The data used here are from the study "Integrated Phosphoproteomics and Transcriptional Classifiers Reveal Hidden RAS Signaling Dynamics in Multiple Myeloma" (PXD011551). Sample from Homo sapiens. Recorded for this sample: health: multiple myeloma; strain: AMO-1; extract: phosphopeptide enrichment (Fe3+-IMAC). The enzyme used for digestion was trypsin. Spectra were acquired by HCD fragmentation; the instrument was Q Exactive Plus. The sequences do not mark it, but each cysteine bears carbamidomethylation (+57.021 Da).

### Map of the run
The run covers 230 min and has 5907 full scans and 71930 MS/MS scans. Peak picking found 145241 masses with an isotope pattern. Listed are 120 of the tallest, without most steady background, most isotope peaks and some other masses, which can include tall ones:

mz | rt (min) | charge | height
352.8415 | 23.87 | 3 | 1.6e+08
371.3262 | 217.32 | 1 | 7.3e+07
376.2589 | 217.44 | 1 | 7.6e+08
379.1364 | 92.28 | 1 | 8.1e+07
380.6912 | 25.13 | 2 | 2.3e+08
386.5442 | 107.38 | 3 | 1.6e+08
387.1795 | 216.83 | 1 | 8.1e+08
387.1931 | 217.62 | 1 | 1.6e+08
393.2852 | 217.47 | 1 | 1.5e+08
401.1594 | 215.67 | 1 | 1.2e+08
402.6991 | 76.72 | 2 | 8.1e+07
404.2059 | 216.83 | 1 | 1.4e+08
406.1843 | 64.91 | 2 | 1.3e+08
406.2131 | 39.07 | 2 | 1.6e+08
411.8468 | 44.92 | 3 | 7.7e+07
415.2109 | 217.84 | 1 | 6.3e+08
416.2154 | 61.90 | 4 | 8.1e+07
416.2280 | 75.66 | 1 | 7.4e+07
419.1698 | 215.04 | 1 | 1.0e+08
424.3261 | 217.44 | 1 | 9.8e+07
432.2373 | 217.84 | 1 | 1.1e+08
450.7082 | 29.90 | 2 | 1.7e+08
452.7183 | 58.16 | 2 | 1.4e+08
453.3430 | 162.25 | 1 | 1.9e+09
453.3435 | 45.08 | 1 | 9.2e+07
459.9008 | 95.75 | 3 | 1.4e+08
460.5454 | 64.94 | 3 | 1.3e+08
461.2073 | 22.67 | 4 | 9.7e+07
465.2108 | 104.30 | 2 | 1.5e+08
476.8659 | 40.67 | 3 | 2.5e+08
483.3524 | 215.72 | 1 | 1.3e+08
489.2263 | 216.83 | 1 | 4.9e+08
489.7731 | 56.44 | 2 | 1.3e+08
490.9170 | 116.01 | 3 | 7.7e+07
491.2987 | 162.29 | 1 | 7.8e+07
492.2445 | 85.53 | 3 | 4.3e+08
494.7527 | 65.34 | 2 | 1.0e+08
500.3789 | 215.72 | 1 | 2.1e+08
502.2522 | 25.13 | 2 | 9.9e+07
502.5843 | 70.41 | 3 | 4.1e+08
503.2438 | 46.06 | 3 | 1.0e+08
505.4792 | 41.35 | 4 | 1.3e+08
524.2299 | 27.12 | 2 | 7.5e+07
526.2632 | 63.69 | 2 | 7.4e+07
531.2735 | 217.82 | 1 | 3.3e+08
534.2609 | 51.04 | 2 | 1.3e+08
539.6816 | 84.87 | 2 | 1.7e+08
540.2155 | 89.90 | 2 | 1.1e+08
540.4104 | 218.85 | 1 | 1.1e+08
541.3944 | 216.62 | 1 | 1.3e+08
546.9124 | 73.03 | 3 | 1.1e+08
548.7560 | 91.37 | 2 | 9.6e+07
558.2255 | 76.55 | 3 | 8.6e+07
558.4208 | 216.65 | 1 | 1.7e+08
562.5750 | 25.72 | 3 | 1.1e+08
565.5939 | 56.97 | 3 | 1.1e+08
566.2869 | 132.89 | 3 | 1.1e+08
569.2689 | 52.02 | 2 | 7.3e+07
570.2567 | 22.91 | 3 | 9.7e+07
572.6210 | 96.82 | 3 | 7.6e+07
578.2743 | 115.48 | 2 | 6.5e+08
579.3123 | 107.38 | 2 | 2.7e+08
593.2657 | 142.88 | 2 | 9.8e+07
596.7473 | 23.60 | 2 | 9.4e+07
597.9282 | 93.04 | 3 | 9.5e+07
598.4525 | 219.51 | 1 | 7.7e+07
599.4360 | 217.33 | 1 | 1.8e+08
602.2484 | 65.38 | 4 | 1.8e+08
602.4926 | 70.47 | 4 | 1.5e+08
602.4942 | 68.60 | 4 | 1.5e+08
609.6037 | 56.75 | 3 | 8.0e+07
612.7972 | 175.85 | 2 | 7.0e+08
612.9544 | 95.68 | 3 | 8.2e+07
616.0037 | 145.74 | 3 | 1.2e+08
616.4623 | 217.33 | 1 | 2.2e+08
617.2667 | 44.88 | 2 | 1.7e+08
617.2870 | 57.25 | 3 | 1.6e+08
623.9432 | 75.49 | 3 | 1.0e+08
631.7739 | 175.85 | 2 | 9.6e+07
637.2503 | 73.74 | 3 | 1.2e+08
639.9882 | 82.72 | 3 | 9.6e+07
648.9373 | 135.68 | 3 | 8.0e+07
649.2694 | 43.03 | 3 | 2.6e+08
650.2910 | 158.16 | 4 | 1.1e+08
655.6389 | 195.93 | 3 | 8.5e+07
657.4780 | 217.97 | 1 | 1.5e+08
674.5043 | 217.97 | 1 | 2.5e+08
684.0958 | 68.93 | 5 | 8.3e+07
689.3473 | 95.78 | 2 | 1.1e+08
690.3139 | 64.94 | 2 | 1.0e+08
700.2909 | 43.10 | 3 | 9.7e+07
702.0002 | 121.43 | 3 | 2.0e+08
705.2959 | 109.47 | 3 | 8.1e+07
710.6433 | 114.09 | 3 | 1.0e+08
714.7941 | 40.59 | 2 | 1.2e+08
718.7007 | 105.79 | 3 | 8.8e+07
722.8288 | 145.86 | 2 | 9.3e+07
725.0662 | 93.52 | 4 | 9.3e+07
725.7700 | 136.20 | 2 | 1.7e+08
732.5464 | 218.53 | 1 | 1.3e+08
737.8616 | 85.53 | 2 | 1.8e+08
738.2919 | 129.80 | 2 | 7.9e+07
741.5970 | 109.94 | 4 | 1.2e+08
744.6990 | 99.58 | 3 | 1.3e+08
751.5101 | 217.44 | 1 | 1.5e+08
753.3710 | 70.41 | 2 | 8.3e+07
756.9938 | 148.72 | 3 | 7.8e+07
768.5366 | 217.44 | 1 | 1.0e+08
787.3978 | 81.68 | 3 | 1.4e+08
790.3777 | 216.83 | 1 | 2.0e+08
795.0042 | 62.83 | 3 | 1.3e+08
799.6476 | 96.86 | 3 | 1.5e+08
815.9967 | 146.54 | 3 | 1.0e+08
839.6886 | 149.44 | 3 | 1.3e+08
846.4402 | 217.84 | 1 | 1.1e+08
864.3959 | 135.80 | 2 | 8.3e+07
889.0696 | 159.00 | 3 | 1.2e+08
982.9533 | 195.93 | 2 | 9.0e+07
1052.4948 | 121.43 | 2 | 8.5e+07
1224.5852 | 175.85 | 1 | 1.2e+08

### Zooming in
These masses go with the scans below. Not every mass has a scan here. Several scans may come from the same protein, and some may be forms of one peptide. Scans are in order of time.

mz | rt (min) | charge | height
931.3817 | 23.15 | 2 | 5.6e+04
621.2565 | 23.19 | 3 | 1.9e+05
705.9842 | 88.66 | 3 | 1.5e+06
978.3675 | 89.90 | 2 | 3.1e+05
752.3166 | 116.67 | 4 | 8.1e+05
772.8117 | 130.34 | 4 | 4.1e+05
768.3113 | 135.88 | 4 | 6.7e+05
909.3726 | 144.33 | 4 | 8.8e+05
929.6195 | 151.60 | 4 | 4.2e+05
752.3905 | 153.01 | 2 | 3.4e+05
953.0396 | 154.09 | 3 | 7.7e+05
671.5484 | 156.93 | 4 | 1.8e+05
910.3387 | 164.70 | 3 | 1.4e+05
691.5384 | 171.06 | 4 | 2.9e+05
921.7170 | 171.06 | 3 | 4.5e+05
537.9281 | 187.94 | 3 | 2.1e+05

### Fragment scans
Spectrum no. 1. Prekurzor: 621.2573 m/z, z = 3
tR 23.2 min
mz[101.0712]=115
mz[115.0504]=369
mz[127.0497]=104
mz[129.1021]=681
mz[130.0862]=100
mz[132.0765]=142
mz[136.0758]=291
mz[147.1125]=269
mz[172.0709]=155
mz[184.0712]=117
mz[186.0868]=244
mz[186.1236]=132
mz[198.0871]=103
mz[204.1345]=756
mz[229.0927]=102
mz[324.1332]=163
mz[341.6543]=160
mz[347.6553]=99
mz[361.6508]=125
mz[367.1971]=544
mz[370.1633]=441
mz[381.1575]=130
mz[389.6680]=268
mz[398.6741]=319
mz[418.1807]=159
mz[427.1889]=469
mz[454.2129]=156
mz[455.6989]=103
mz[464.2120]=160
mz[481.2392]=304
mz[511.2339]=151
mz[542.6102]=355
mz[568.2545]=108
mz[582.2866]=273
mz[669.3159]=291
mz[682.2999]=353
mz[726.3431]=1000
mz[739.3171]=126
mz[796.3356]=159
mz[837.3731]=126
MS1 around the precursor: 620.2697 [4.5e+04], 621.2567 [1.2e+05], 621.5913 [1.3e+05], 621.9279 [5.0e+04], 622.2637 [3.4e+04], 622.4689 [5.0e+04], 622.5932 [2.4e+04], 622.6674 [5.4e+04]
Marked peaks: 147.1125 -> y1, 204.1345 -> y2, 367.1971 -> y3, 481.2392 -> y4, 582.2866 -> y5, 669.3159 -> y6, 726.3431 -> y7, 172.0709 -> b2, 129.1021 -> y1-H2O, 130.0862 -> y1-NH3, 186.1236 -> y2-H2O, 464.2120 -> y4-NH3, 837.3731 -> y8-NH3, 454.2129 -> b5-H3PO4, 511.2339 -> b6-H3PO4, 568.2545 -> b7-H3PO4, 682.2999 -> b9-H3PO4, 341.6543 -> b9-H3PO4++, 739.3171 -> b10-H3PO4, 370.1633 -> b10-H3PO4++, 796.3356 -> b11-H3PO4, 398.6741 -> b11-H3PO4++, 427.1889 -> b12-H3PO4++, 455.6989 -> b13-H3PO4++, 115.0504 -> int GG, 186.0868 -> int GQ, 229.0927 -> int GGGG, 101.0712 -> Q immonium, 136.0758 -> Y immonium
Peptide matches:
- GNRGS[+79.9663]GGGGGGGGQGSTNYGK (99%)

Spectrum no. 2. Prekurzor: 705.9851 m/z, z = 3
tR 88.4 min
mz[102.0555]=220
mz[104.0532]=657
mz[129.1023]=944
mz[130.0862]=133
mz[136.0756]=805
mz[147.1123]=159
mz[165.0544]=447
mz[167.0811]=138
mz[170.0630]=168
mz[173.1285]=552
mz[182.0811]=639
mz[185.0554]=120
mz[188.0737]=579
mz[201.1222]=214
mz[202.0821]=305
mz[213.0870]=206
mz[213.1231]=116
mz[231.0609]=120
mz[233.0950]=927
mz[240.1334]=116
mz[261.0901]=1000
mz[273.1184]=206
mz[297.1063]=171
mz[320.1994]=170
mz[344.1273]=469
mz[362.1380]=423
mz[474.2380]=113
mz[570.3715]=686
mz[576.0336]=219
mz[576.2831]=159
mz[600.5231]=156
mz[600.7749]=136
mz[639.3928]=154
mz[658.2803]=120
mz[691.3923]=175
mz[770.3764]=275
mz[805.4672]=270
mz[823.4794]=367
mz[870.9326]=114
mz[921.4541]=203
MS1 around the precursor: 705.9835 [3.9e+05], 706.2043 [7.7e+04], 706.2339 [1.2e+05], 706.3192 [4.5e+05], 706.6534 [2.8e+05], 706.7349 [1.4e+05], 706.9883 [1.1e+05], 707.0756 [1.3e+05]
Marked peaks: 147.1123 -> y1, 570.3715 -> y5, 921.4541 -> y8, 261.0901 -> b2, 362.1380 -> b3, 129.1023 -> y1-H2O, 130.0862 -> y1-NH3, 639.3928 -> y6-H3PO4, 320.1994 -> y6-H3PO4++, 823.4794 -> y8-H3PO4, 344.1273 -> b3-H2O, 233.0950 -> a2, 173.1285 -> int TV-CO, 201.1222 -> int TV, 202.0821 -> int SN, 273.1184 -> int SNA, 102.0555 -> E immonium, 104.0532 -> M immonium
Peptide matches:
- METVSNASSSSNPSS[+79.9663]PGRIK (90%)

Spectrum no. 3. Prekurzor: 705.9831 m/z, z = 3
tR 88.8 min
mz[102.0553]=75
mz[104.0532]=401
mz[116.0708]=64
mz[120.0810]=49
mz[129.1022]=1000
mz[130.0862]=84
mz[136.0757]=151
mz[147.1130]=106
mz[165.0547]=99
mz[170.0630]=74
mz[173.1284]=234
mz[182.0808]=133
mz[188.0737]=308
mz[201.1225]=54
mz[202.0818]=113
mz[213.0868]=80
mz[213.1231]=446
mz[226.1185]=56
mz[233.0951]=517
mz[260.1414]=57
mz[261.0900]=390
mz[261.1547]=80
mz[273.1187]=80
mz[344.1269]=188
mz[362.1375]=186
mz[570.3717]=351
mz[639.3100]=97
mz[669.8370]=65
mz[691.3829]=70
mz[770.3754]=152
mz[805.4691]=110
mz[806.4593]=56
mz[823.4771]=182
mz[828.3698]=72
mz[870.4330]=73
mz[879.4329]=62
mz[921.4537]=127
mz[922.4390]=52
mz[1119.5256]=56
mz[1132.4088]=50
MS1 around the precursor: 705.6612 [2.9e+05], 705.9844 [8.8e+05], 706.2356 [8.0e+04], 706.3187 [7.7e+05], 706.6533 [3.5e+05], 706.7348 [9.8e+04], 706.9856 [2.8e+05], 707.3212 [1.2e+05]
Same precursor as scan 2 and at about the same time. The peaks in common include that scan's b2, b3, y1, y5 and y8.
Marked peaks: 147.1130 -> y1, 570.3717 -> y5, 921.4537 -> y8, 828.3698 -> y16++, 261.0900 -> b2, 362.1375 -> b3, 129.1022 -> y1-H2O, 130.0862 -> y1-NH3, 823.4771 -> y8-H3PO4, 879.4329 -> y18-H3PO4++, 344.1269 -> b3-H2O, 233.0951 -> a2, 173.1284 -> int TV-CO, 201.1225 -> int TV, 202.0818 -> int SN, 273.1187 -> int SNA, 102.0553 -> E immonium, 104.0532 -> M immonium
Peptide matches:
- METVSNASSSSNPSS[+79.9663]PGRIK (80%)
- METVSNASSSSNPS[+79.9663]SPGRIK (10%)

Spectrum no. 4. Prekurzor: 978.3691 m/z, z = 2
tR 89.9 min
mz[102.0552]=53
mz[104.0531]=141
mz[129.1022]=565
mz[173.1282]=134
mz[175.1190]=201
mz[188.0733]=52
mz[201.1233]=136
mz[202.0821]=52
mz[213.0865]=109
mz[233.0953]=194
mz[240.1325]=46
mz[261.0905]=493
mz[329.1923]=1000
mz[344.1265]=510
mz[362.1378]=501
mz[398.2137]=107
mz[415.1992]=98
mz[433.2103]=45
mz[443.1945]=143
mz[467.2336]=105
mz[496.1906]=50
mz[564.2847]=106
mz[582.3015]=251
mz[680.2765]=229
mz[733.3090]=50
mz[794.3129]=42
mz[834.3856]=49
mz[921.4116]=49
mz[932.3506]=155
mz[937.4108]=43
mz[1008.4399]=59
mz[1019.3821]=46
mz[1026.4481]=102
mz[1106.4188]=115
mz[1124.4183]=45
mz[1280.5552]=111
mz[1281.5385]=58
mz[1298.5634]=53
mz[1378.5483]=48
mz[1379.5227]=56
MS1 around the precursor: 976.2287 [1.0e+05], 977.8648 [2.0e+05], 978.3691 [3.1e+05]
Marked peaks: 175.1190 -> y1, 329.1923 -> y3, 496.1906 -> y4, 680.2765 -> y6, 794.3129 -> y7, 261.0905 -> b2, 362.1378 -> b3, 733.3090 -> b7, 398.2137 -> y4-H3PO4, 582.3015 -> y6-H3PO4, 344.1265 -> b3-H2O, 443.1945 -> b4-H2O, 233.0953 -> a2, 173.1282 -> int TV-CO, 201.1233 -> int TV, 202.0821 -> int SN, 102.0552 -> E immonium, 104.0531 -> M immonium
Peptide matches:
- METVSNAS[+79.9663]SSSNPSS[+79.9663]PGR via the M+1 peak (50%)
- METVSNASS[+79.9663]SSNPSS[+79.9663]PGR via the M+1 peak (25%)
- METVSNASSS[+79.9663]SNPSS[+79.9663]PGR via the M+1 peak (5%)

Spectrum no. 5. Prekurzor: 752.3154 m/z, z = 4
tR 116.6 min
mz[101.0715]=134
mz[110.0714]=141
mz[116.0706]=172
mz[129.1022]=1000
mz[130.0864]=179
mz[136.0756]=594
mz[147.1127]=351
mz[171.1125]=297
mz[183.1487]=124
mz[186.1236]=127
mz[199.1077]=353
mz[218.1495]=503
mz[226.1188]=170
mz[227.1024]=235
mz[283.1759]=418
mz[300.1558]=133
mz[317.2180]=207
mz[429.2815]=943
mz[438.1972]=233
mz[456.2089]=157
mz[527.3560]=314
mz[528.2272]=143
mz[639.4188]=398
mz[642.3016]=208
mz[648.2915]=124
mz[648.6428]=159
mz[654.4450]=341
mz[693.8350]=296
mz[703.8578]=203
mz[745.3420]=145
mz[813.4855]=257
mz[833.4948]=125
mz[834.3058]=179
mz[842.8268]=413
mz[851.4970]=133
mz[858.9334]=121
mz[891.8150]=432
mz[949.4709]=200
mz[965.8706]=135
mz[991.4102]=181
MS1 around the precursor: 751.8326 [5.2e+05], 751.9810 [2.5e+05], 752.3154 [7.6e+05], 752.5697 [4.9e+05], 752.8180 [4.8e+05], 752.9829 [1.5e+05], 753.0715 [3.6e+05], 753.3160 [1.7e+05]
Marked peaks: 147.1127 -> y1, 429.2815 -> y4, 639.4188 -> y6, 813.4855 -> y8, 745.3420 -> b7, 991.4102 -> b9, 834.3058 -> b14++, 891.8150 -> b15++, 129.1022 -> y1-H2O, 130.0864 -> y1-NH3, 842.8268 -> b15-H3PO4++, 283.1759 -> int PGK, 110.0714 -> H immonium, 136.0756 -> Y immonium
Peptide matches:
- GRLDSSEMDHS[+79.9663]ENEDYTM[+15.9949]SSPLPGKK (85%)

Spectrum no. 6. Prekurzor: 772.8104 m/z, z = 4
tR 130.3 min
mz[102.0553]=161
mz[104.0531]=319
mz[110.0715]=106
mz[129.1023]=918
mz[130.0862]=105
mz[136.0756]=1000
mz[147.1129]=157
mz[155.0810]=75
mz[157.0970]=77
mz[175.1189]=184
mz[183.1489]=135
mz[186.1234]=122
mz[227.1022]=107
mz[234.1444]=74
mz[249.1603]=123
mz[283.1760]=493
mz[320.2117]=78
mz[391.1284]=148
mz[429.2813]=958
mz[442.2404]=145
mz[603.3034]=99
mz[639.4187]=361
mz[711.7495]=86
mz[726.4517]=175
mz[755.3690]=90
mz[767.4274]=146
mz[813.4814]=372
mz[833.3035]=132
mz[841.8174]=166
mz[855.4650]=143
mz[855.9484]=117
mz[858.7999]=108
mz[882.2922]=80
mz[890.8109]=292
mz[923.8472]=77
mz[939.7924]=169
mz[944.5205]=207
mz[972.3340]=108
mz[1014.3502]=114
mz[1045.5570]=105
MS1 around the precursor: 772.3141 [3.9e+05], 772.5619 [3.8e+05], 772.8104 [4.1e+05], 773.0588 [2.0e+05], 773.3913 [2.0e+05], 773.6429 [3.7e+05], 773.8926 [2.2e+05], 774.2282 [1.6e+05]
Marked peaks: 147.1129 -> y1, 429.2813 -> y4, 639.4187 -> y6, 320.2117 -> y6++, 726.4517 -> y7, 813.4814 -> y8, 944.5205 -> y9, 1045.5570 -> y10, 442.2404 -> b4, 882.2922 -> b14++, 939.7924 -> b15++, 129.1023 -> y1-H2O, 130.0862 -> y1-NH3, 711.7495 -> b12-H3PO4++, 833.3035 -> b14-H3PO4++, 890.8109 -> b15-H3PO4++, 972.3340 -> b16-H3PO4++, 155.0810 -> int PG, 186.1234 -> int GK, 283.1760 -> int PGK, 102.0553 -> E immonium, 104.0531 -> M immonium, 110.0715 -> H immonium, 136.0756 -> Y immonium
Peptide matches:
- GRLDS[+79.9663]S[+79.9663]EM[+15.9949]DHSENEDYTMSSPLPGKK via the M+2 peak (40%)
- GRLDS[+79.9663]SEM[+15.9949]DHS[+79.9663]ENEDYTMSSPLPGKK via the M+2 peak (25%)
- GRLDSS[+79.9663]EM[+15.9949]DHS[+79.9663]ENEDYTMSSPLPGKK via the M+2 peak (20%)

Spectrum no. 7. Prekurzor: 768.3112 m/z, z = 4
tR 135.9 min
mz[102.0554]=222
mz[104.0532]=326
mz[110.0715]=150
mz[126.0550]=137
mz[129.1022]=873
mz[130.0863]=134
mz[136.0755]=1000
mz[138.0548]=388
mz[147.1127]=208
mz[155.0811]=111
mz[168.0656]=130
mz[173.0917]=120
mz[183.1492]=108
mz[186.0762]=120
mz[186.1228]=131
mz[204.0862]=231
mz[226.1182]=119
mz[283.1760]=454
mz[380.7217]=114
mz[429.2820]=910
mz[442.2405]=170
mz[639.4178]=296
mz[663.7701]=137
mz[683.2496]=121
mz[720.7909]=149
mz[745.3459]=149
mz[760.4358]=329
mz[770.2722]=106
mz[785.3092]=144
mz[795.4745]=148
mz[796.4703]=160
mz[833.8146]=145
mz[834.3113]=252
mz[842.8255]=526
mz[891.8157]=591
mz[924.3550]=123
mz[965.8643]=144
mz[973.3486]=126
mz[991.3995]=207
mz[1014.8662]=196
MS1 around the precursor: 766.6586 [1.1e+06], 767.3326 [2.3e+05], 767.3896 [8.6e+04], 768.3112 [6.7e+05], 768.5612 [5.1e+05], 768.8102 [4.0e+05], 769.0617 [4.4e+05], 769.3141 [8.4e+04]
Relative to scan 5, the neutral mass is about 63.98 Da heavier. Recurring here: scan 5's b7, b14++, b15++, y1, y4 and y6.
Marked peaks: 147.1127 -> y1, 429.2820 -> y4, 639.4178 -> y6, 442.2405 -> b4, 745.3459 -> b7, 834.3113 -> b14++, 891.8157 -> b15++, 973.3486 -> b16++, 129.1022 -> y1-H2O, 130.0863 -> y1-NH3, 795.4745 -> y8-H3PO4, 663.7701 -> b12-H3PO4++, 720.7909 -> b13-H3PO4++, 785.3092 -> b14-H3PO4++, 842.8255 -> b15-H3PO4++, 924.3550 -> b16-H3PO4++, 1014.8662 -> b17-H2O++, 155.0811 -> int PG, 186.1228 -> int GK, 283.1760 -> int PGK, 102.0554 -> E immonium, 104.0532 -> M immonium, 110.0715 -> H immonium, 136.0755 -> Y immonium
Peptide matches:
- GRLDSSEMDHS[+79.9663]ENEDYTMSS[+79.9663]PLPGKK (70%)
- GRLDSSEMDHS[+79.9663]ENEDYTMS[+79.9663]SPLPGKK (15%)

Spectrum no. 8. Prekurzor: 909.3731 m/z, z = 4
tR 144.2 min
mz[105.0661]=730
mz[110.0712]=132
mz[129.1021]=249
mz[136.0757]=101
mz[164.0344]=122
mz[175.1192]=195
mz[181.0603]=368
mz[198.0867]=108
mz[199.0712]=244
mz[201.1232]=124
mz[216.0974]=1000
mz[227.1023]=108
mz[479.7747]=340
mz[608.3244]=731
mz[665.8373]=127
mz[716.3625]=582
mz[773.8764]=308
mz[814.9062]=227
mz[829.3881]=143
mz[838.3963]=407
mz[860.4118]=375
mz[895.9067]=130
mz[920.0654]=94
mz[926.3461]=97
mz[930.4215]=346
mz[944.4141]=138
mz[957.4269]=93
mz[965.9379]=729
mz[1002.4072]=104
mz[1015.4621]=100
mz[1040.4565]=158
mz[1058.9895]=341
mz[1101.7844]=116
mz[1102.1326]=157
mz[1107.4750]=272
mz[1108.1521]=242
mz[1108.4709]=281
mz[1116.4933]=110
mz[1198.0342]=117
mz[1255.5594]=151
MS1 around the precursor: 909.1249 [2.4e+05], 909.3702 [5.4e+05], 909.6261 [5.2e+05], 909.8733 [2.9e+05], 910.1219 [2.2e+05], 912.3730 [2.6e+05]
Marked peaks: 175.1192 -> y1, 479.7747 -> y9++, 608.3244 -> y11++, 665.8373 -> y12++, 716.3625 -> y13++, 773.8764 -> y14++, 838.3963 -> y15++, 895.9067 -> y16++, 216.0974 -> b2, 829.3881 -> y15-H2O++, 930.4215 -> y17-H3PO4++, 965.9379 -> y18-H3PO4++, 1058.9895 -> y20-H3PO4++, 1116.4933 -> y21-H3PO4++, 1198.0342 -> y22-H3PO4++, 198.0867 -> b2-H2O, 199.0712 -> b2-NH3, 227.1023 -> int EP, 110.0712 -> H immonium, 136.0757 -> Y immonium
Peptide matches:
- SQSDLDDQHDYDSVAS[+79.9663]DEDTDQEPLRSTGATR via the M+1 peak (90%)
- SQSDLDDQ[+0.9840]HDYDSVAS[+79.9663]DEDTDQEPLRSTGATR (5%)

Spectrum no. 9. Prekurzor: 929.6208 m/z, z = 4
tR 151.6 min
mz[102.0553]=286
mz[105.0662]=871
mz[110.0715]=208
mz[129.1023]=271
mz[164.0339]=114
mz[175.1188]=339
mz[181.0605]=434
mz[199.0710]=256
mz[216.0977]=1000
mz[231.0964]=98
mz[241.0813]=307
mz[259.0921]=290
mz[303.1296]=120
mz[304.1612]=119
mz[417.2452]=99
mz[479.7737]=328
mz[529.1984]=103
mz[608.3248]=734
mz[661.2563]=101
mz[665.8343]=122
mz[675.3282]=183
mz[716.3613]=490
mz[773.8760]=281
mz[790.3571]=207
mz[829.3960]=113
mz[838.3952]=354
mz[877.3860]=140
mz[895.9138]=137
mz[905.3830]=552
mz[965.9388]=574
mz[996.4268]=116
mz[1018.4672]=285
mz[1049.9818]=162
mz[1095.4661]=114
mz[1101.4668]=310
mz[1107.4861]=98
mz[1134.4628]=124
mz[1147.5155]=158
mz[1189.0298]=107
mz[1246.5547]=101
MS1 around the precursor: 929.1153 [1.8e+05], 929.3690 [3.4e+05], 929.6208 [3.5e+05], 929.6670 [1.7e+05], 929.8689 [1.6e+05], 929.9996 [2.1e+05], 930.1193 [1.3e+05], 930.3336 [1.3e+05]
Marked peaks: 175.1188 -> y1, 479.7737 -> y9++, 608.3248 -> y11++, 665.8343 -> y12++, 716.3613 -> y13++, 773.8760 -> y14++, 838.3952 -> y15++, 895.9138 -> y16++, 216.0977 -> b2, 303.1296 -> b3, 829.3960 -> y15-H2O++, 965.9388 -> y18-H3PO4++, 199.0710 -> b2-NH3, 102.0553 -> E immonium, 110.0715 -> H immonium
Peptide matches:
- SQSDLDDQHDYDS[+79.9663]VAS[+79.9663]DEDTDQEPLRSTGATR via the M+2 peak (50%)
- SQSDLDDQHDY[+79.9663]DSVAS[+79.9663]DEDTDQEPLRSTGATR via the M+2 peak (30%)
- SQS[+79.9663]DLDDQHDYDSVAS[+79.9663]DEDTDQEPLRSTGATR via the M+2 peak (5%)

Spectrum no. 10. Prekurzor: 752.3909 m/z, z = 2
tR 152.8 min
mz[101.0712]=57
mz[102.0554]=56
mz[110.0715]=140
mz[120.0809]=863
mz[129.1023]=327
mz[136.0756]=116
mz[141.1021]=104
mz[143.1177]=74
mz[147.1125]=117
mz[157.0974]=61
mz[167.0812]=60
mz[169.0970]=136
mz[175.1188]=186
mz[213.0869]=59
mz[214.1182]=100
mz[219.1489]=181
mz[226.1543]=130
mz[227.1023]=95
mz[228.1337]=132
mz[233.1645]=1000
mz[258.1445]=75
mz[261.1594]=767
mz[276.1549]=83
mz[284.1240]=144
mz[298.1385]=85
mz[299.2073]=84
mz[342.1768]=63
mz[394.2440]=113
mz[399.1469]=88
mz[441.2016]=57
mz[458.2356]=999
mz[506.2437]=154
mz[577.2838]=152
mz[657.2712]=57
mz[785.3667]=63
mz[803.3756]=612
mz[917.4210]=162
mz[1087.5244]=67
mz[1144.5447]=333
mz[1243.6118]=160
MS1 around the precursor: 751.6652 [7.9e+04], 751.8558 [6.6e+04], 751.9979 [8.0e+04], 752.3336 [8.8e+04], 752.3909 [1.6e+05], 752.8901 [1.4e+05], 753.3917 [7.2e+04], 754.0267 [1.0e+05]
Marked peaks: 147.1125 -> y1, 276.1549 -> y2, 506.2437 -> y4, 577.2838 -> y5, 803.3756 -> y7, 917.4210 -> y8, 1087.5244 -> y10, 1144.5447 -> y11, 1243.6118 -> y12, 261.1594 -> b2, 129.1023 -> y1-H2O, 258.1445 -> y2-H2O, 785.3667 -> y7-H2O, 233.1645 -> a2, 157.0974 -> int VG, 214.1182 -> int VGG, 227.1023 -> int PE, 228.1337 -> int LN, 298.1385 -> int PEA, 342.1768 -> int GGLN, 657.2712 -> int PEATEE, 102.0554 -> E immonium, 120.0809 -> F immonium
Peptide matches:
- IFVGGLNPEATEEK (99%)

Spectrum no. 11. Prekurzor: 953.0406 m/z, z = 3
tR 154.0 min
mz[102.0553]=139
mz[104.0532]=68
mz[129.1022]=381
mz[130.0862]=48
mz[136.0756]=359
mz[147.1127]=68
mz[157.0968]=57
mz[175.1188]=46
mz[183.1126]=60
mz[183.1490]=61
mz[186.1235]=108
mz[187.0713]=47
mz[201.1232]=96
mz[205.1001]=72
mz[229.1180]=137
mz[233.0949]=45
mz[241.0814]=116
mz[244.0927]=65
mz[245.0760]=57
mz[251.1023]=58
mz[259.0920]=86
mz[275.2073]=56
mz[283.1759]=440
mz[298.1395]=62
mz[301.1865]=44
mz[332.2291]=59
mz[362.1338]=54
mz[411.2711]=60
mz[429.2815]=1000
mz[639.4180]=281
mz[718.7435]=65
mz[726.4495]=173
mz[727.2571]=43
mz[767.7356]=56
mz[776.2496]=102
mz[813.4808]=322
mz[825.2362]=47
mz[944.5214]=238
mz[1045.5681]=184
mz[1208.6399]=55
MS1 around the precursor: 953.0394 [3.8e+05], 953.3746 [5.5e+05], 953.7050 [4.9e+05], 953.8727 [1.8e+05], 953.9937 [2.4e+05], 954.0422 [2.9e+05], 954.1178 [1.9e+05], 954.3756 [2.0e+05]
Marked peaks: 147.1127 -> y1, 275.2073 -> y2, 332.2291 -> y3, 429.2815 -> y4, 639.4180 -> y6, 726.4495 -> y7, 813.4808 -> y8, 944.5214 -> y9, 1045.5681 -> y10, 1208.6399 -> y11, 229.1180 -> b2, 825.2362 -> b13++, 129.1022 -> y1-H2O, 130.0862 -> y1-NH3, 411.2711 -> y4-H2O, 298.1395 -> b3-H3PO4, 718.7435 -> b12-H3PO4++, 776.2496 -> b13-H3PO4++, 201.1232 -> a2, 186.1235 -> int GK, 205.1001 -> int TM-CO, 233.0949 -> int TM, 244.0927 -> int EN, 245.0760 -> int ED, 283.1759 -> int PGK, 102.0553 -> E immonium, 104.0532 -> M immonium, 136.0756 -> Y immonium
Peptide matches:
- LDS[+79.9663]SEMDHS[+79.9663]ENEDYTMSSPLPGKK (40%)
- LDS[+79.9663]S[+79.9663]EMDHSENEDYTMSSPLPGKK (35%)
- LDSS[+79.9663]EMDHS[+79.9663]ENEDYTMSSPLPGKK (20%)

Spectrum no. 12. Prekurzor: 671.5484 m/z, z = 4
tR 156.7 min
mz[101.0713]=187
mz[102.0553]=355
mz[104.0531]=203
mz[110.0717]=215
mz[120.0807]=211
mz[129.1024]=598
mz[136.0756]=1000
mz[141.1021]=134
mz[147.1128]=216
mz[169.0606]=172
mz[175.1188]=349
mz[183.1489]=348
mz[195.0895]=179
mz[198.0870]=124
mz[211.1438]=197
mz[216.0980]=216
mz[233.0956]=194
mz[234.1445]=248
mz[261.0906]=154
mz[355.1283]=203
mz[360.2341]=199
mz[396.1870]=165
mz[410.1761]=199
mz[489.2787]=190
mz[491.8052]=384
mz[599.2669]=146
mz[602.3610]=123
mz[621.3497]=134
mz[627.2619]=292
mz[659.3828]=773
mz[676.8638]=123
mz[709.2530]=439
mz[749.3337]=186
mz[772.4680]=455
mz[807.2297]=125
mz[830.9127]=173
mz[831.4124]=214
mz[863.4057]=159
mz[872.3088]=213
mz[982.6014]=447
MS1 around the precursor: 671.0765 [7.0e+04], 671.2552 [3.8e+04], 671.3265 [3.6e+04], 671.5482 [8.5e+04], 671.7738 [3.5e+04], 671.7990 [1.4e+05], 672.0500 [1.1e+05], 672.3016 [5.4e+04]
Marked peaks: 175.1188 -> y1, 360.2341 -> y3, 489.2787 -> y4, 602.3610 -> y5, 659.3828 -> y6, 772.4680 -> y7, 982.6014 -> y9, 491.8052 -> y9++, 621.3497 -> y12++, 195.0895 -> b2, 410.1761 -> b5, 807.2297 -> b8, 676.8638 -> y13-NH3++, 709.2530 -> b8-H3PO4, 355.1283 -> b8-H3PO4++, 872.3088 -> b9-H3PO4, 183.1489 -> int PL-CO, 198.0870 -> int NT-H2O, 211.1438 -> int PL, 216.0980 -> int NT, 101.0713 -> Q immonium, 102.0553 -> E immonium, 110.0717 -> H immonium, 136.0756 -> Y immonium
Peptide matches:
- HGSGADS[+79.9663]DYENTQSGDPLLGLEGKR (75%)
- HGS[+79.9663]GADSDYENTQSGDPLLGLEGKR (20%)

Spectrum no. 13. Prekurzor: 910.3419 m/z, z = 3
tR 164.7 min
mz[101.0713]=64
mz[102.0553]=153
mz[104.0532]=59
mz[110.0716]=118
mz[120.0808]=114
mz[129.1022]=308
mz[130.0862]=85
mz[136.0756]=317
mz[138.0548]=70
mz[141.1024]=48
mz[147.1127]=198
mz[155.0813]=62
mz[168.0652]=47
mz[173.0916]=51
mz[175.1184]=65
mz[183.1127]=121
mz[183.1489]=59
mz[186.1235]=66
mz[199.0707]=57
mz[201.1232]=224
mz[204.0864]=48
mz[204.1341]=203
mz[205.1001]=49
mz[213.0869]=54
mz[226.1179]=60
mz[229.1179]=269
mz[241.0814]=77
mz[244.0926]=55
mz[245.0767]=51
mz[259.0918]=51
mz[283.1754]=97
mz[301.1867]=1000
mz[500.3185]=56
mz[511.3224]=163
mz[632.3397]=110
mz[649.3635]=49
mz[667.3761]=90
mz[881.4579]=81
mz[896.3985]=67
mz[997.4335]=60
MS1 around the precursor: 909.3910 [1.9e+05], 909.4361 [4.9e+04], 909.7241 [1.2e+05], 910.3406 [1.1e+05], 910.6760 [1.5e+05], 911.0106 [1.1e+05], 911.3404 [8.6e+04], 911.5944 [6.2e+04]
Marked peaks: 147.1127 -> y1, 204.1341 -> y2, 301.1867 -> y3, 511.3224 -> y5, 896.3985 -> y8, 997.4335 -> y9, 229.1179 -> b2, 129.1022 -> y1-H2O, 130.0862 -> y1-NH3, 186.1235 -> y2-H2O, 283.1754 -> y3-H2O, 667.3761 -> y7-H3PO4, 201.1232 -> a2, 155.0813 -> int PG, 244.0926 -> int EN, 245.0767 -> int ED, 102.0553 -> E immonium, 104.0532 -> M immonium, 110.0716 -> H immonium, 136.0756 -> Y immonium
Peptide matches:
- LDSS[+79.9663]EMDHSENEDYTMSS[+79.9663]PLPGK (25%)
- LDS[+79.9663]SEMDHSENEDYTMSS[+79.9663]PLPGK (20%)
- LDSSEMDHS[+79.9663]ENEDYTMSS[+79.9663]PLPGK (20%)
- LDSSEMDHSENEDY[+79.9663]TMSS[+79.9663]PLPGK (5%)

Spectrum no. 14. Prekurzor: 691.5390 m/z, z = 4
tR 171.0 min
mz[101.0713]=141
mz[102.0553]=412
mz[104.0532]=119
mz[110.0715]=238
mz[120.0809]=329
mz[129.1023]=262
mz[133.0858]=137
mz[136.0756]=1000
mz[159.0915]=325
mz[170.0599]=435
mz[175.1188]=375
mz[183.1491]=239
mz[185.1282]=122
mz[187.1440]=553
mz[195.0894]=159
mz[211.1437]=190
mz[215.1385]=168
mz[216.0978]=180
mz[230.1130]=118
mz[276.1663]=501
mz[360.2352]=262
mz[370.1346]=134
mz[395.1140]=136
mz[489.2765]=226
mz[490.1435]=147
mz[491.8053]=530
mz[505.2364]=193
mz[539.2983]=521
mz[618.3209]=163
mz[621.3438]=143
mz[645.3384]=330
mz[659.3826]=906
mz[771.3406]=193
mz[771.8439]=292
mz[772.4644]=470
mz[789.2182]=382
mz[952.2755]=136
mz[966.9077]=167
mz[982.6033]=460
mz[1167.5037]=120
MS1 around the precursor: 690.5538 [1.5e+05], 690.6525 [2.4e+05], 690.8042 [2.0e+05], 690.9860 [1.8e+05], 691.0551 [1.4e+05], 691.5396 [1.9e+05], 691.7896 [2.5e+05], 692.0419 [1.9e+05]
Marked peaks: 175.1188 -> y1, 360.2352 -> y3, 489.2765 -> y4, 659.3826 -> y6, 772.4644 -> y7, 982.6033 -> y9, 491.8053 -> y9++, 621.3438 -> y12++, 195.0894 -> b2, 490.1435 -> b5, 789.2182 -> b8-H3PO4, 395.1140 -> b8-H3PO4++, 952.2755 -> b9-H3PO4, 183.1491 -> int PL-CO, 211.1437 -> int PL, 216.0978 -> int NT, 230.1130 -> int TQ, 101.0713 -> Q immonium, 102.0553 -> E immonium, 110.0715 -> H immonium, 136.0756 -> Y immonium
Peptide matches:
- HGS[+79.9663]GADS[+79.9663]DYENTQSGDPLLGLEGKR (85%)

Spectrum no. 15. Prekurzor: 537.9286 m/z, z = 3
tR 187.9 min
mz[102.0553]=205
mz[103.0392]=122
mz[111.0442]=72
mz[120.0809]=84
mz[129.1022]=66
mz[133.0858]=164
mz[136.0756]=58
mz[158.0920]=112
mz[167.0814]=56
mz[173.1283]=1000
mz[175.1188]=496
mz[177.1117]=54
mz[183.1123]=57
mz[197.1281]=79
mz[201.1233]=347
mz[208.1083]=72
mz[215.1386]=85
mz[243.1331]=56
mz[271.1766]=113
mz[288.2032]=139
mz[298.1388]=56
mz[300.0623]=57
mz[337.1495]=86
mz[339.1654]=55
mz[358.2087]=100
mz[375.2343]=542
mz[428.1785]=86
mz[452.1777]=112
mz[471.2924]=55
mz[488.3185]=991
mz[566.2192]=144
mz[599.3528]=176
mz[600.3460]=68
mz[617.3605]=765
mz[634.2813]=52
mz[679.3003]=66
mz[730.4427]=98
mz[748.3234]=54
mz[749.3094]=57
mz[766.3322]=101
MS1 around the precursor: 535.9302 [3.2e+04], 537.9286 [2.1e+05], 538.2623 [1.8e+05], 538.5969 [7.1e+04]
Marked peaks: 175.1188 -> y1, 288.2032 -> y2, 375.2343 -> y3, 488.3185 -> y4, 617.3605 -> y5, 730.4427 -> y6, 201.1233 -> b2, 158.0920 -> y1-NH3, 271.1766 -> y2-NH3, 358.2087 -> y3-NH3, 471.2924 -> y4-NH3, 599.3528 -> y5-H2O, 183.1123 -> b2-H2O, 173.1283 -> a2, 215.1386 -> int LE-CO, 243.1331 -> int LE, 428.1785 -> int PTDN, 102.0553 -> E immonium
Peptide matches:
- SLSS[+79.9663]PTDNLELSLR (65%)
- SLS[+79.9663]SPTDNLELSLR (15%)
- SLSSPT[+79.9663]DNLELSLR (10%)

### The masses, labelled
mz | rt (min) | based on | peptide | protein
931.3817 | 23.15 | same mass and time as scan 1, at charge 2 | GNRGS[+79.9663]GGGGGGGGQGSTNYGK | HNRNPAB
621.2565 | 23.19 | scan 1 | GNRGS[+79.9663]GGGGGGGGQGSTNYGK | HNRNPAB
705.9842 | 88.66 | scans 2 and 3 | METVSNASSSSNPSS[+79.9663]PGRIK | PDS5B
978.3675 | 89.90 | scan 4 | METVSNAS[+79.9663]SSSNPSS[+79.9663]PGR via the M+1 peak (site uncertain) | PDS5B
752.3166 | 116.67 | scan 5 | GRLDSSEMDHS[+79.9663]ENEDYTM[+15.9949]SSPLPGKK | PDS5B
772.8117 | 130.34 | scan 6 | GRLDS[+79.9663]S[+79.9663]EM[+15.9949]DHSENEDYTMSSPLPGKK via the M+2 peak (site uncertain) | PDS5B
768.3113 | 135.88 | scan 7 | GRLDSSEMDHS[+79.9663]ENEDYTMSS[+79.9663]PLPGKK (site uncertain) | PDS5B
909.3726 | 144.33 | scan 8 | SQSDLDDQHDYDSVAS[+79.9663]DEDTDQEPLRSTGATR via the M+1 peak | GIT1
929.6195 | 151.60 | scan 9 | SQSDLDDQHDYDS[+79.9663]VAS[+79.9663]DEDTDQEPLRSTGATR via the M+2 peak (site uncertain) | GIT1
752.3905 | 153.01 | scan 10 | IFVGGLNPEATEEK | HNRNPAB (or a close relative)
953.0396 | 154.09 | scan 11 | LDS[+79.9663]SEMDHS[+79.9663]ENEDYTMSSPLPGKK (site uncertain) | PDS5B
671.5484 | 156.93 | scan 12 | HGSGADS[+79.9663]DYENTQSGDPLLGLEGKR (site uncertain) | GIT1
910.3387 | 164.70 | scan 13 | LDSS[+79.9663]EMDHSENEDYTMSS[+79.9663]PLPGK (only a guess) | PDS5B, if the peptide is right
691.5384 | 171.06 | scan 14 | HGS[+79.9663]GADS[+79.9663]DYENTQSGDPLLGLEGKR | GIT1
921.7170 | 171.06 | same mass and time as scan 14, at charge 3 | HGS[+79.9663]GADS[+79.9663]DYENTQSGDPLLGLEGKR | GIT1
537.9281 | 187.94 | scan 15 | SLSS[+79.9663]PTDNLELSLR (site uncertain) | GIT1

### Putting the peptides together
- Scans 1 and 10: 2 peptides of Isoform 3 of Heterogeneous nuclear ribonucleoprotein A/B (HNRNPAB, Q99729-3). These scans cover residues 156-169 and 251-271 of its 285 residues. 1 of the peptides could also come from a close relative.
- Scans 2, 3, 4, 5, 6, 7 and 11: 4 peptides of Sister chromatid cohesion protein PDS5 homolog B (PDS5B, Q9NTI5). These scans cover residues 1152-1197 of its 1447 residues. Scan 13 may belong here too.
- Scans 8, 9, 12, 14 and 15: 3 peptides of ARF GTPase-activating protein GIT1 (GIT1, Q9Y2X7). These scans cover residues 359-404 and 590-614 of its 761 residues.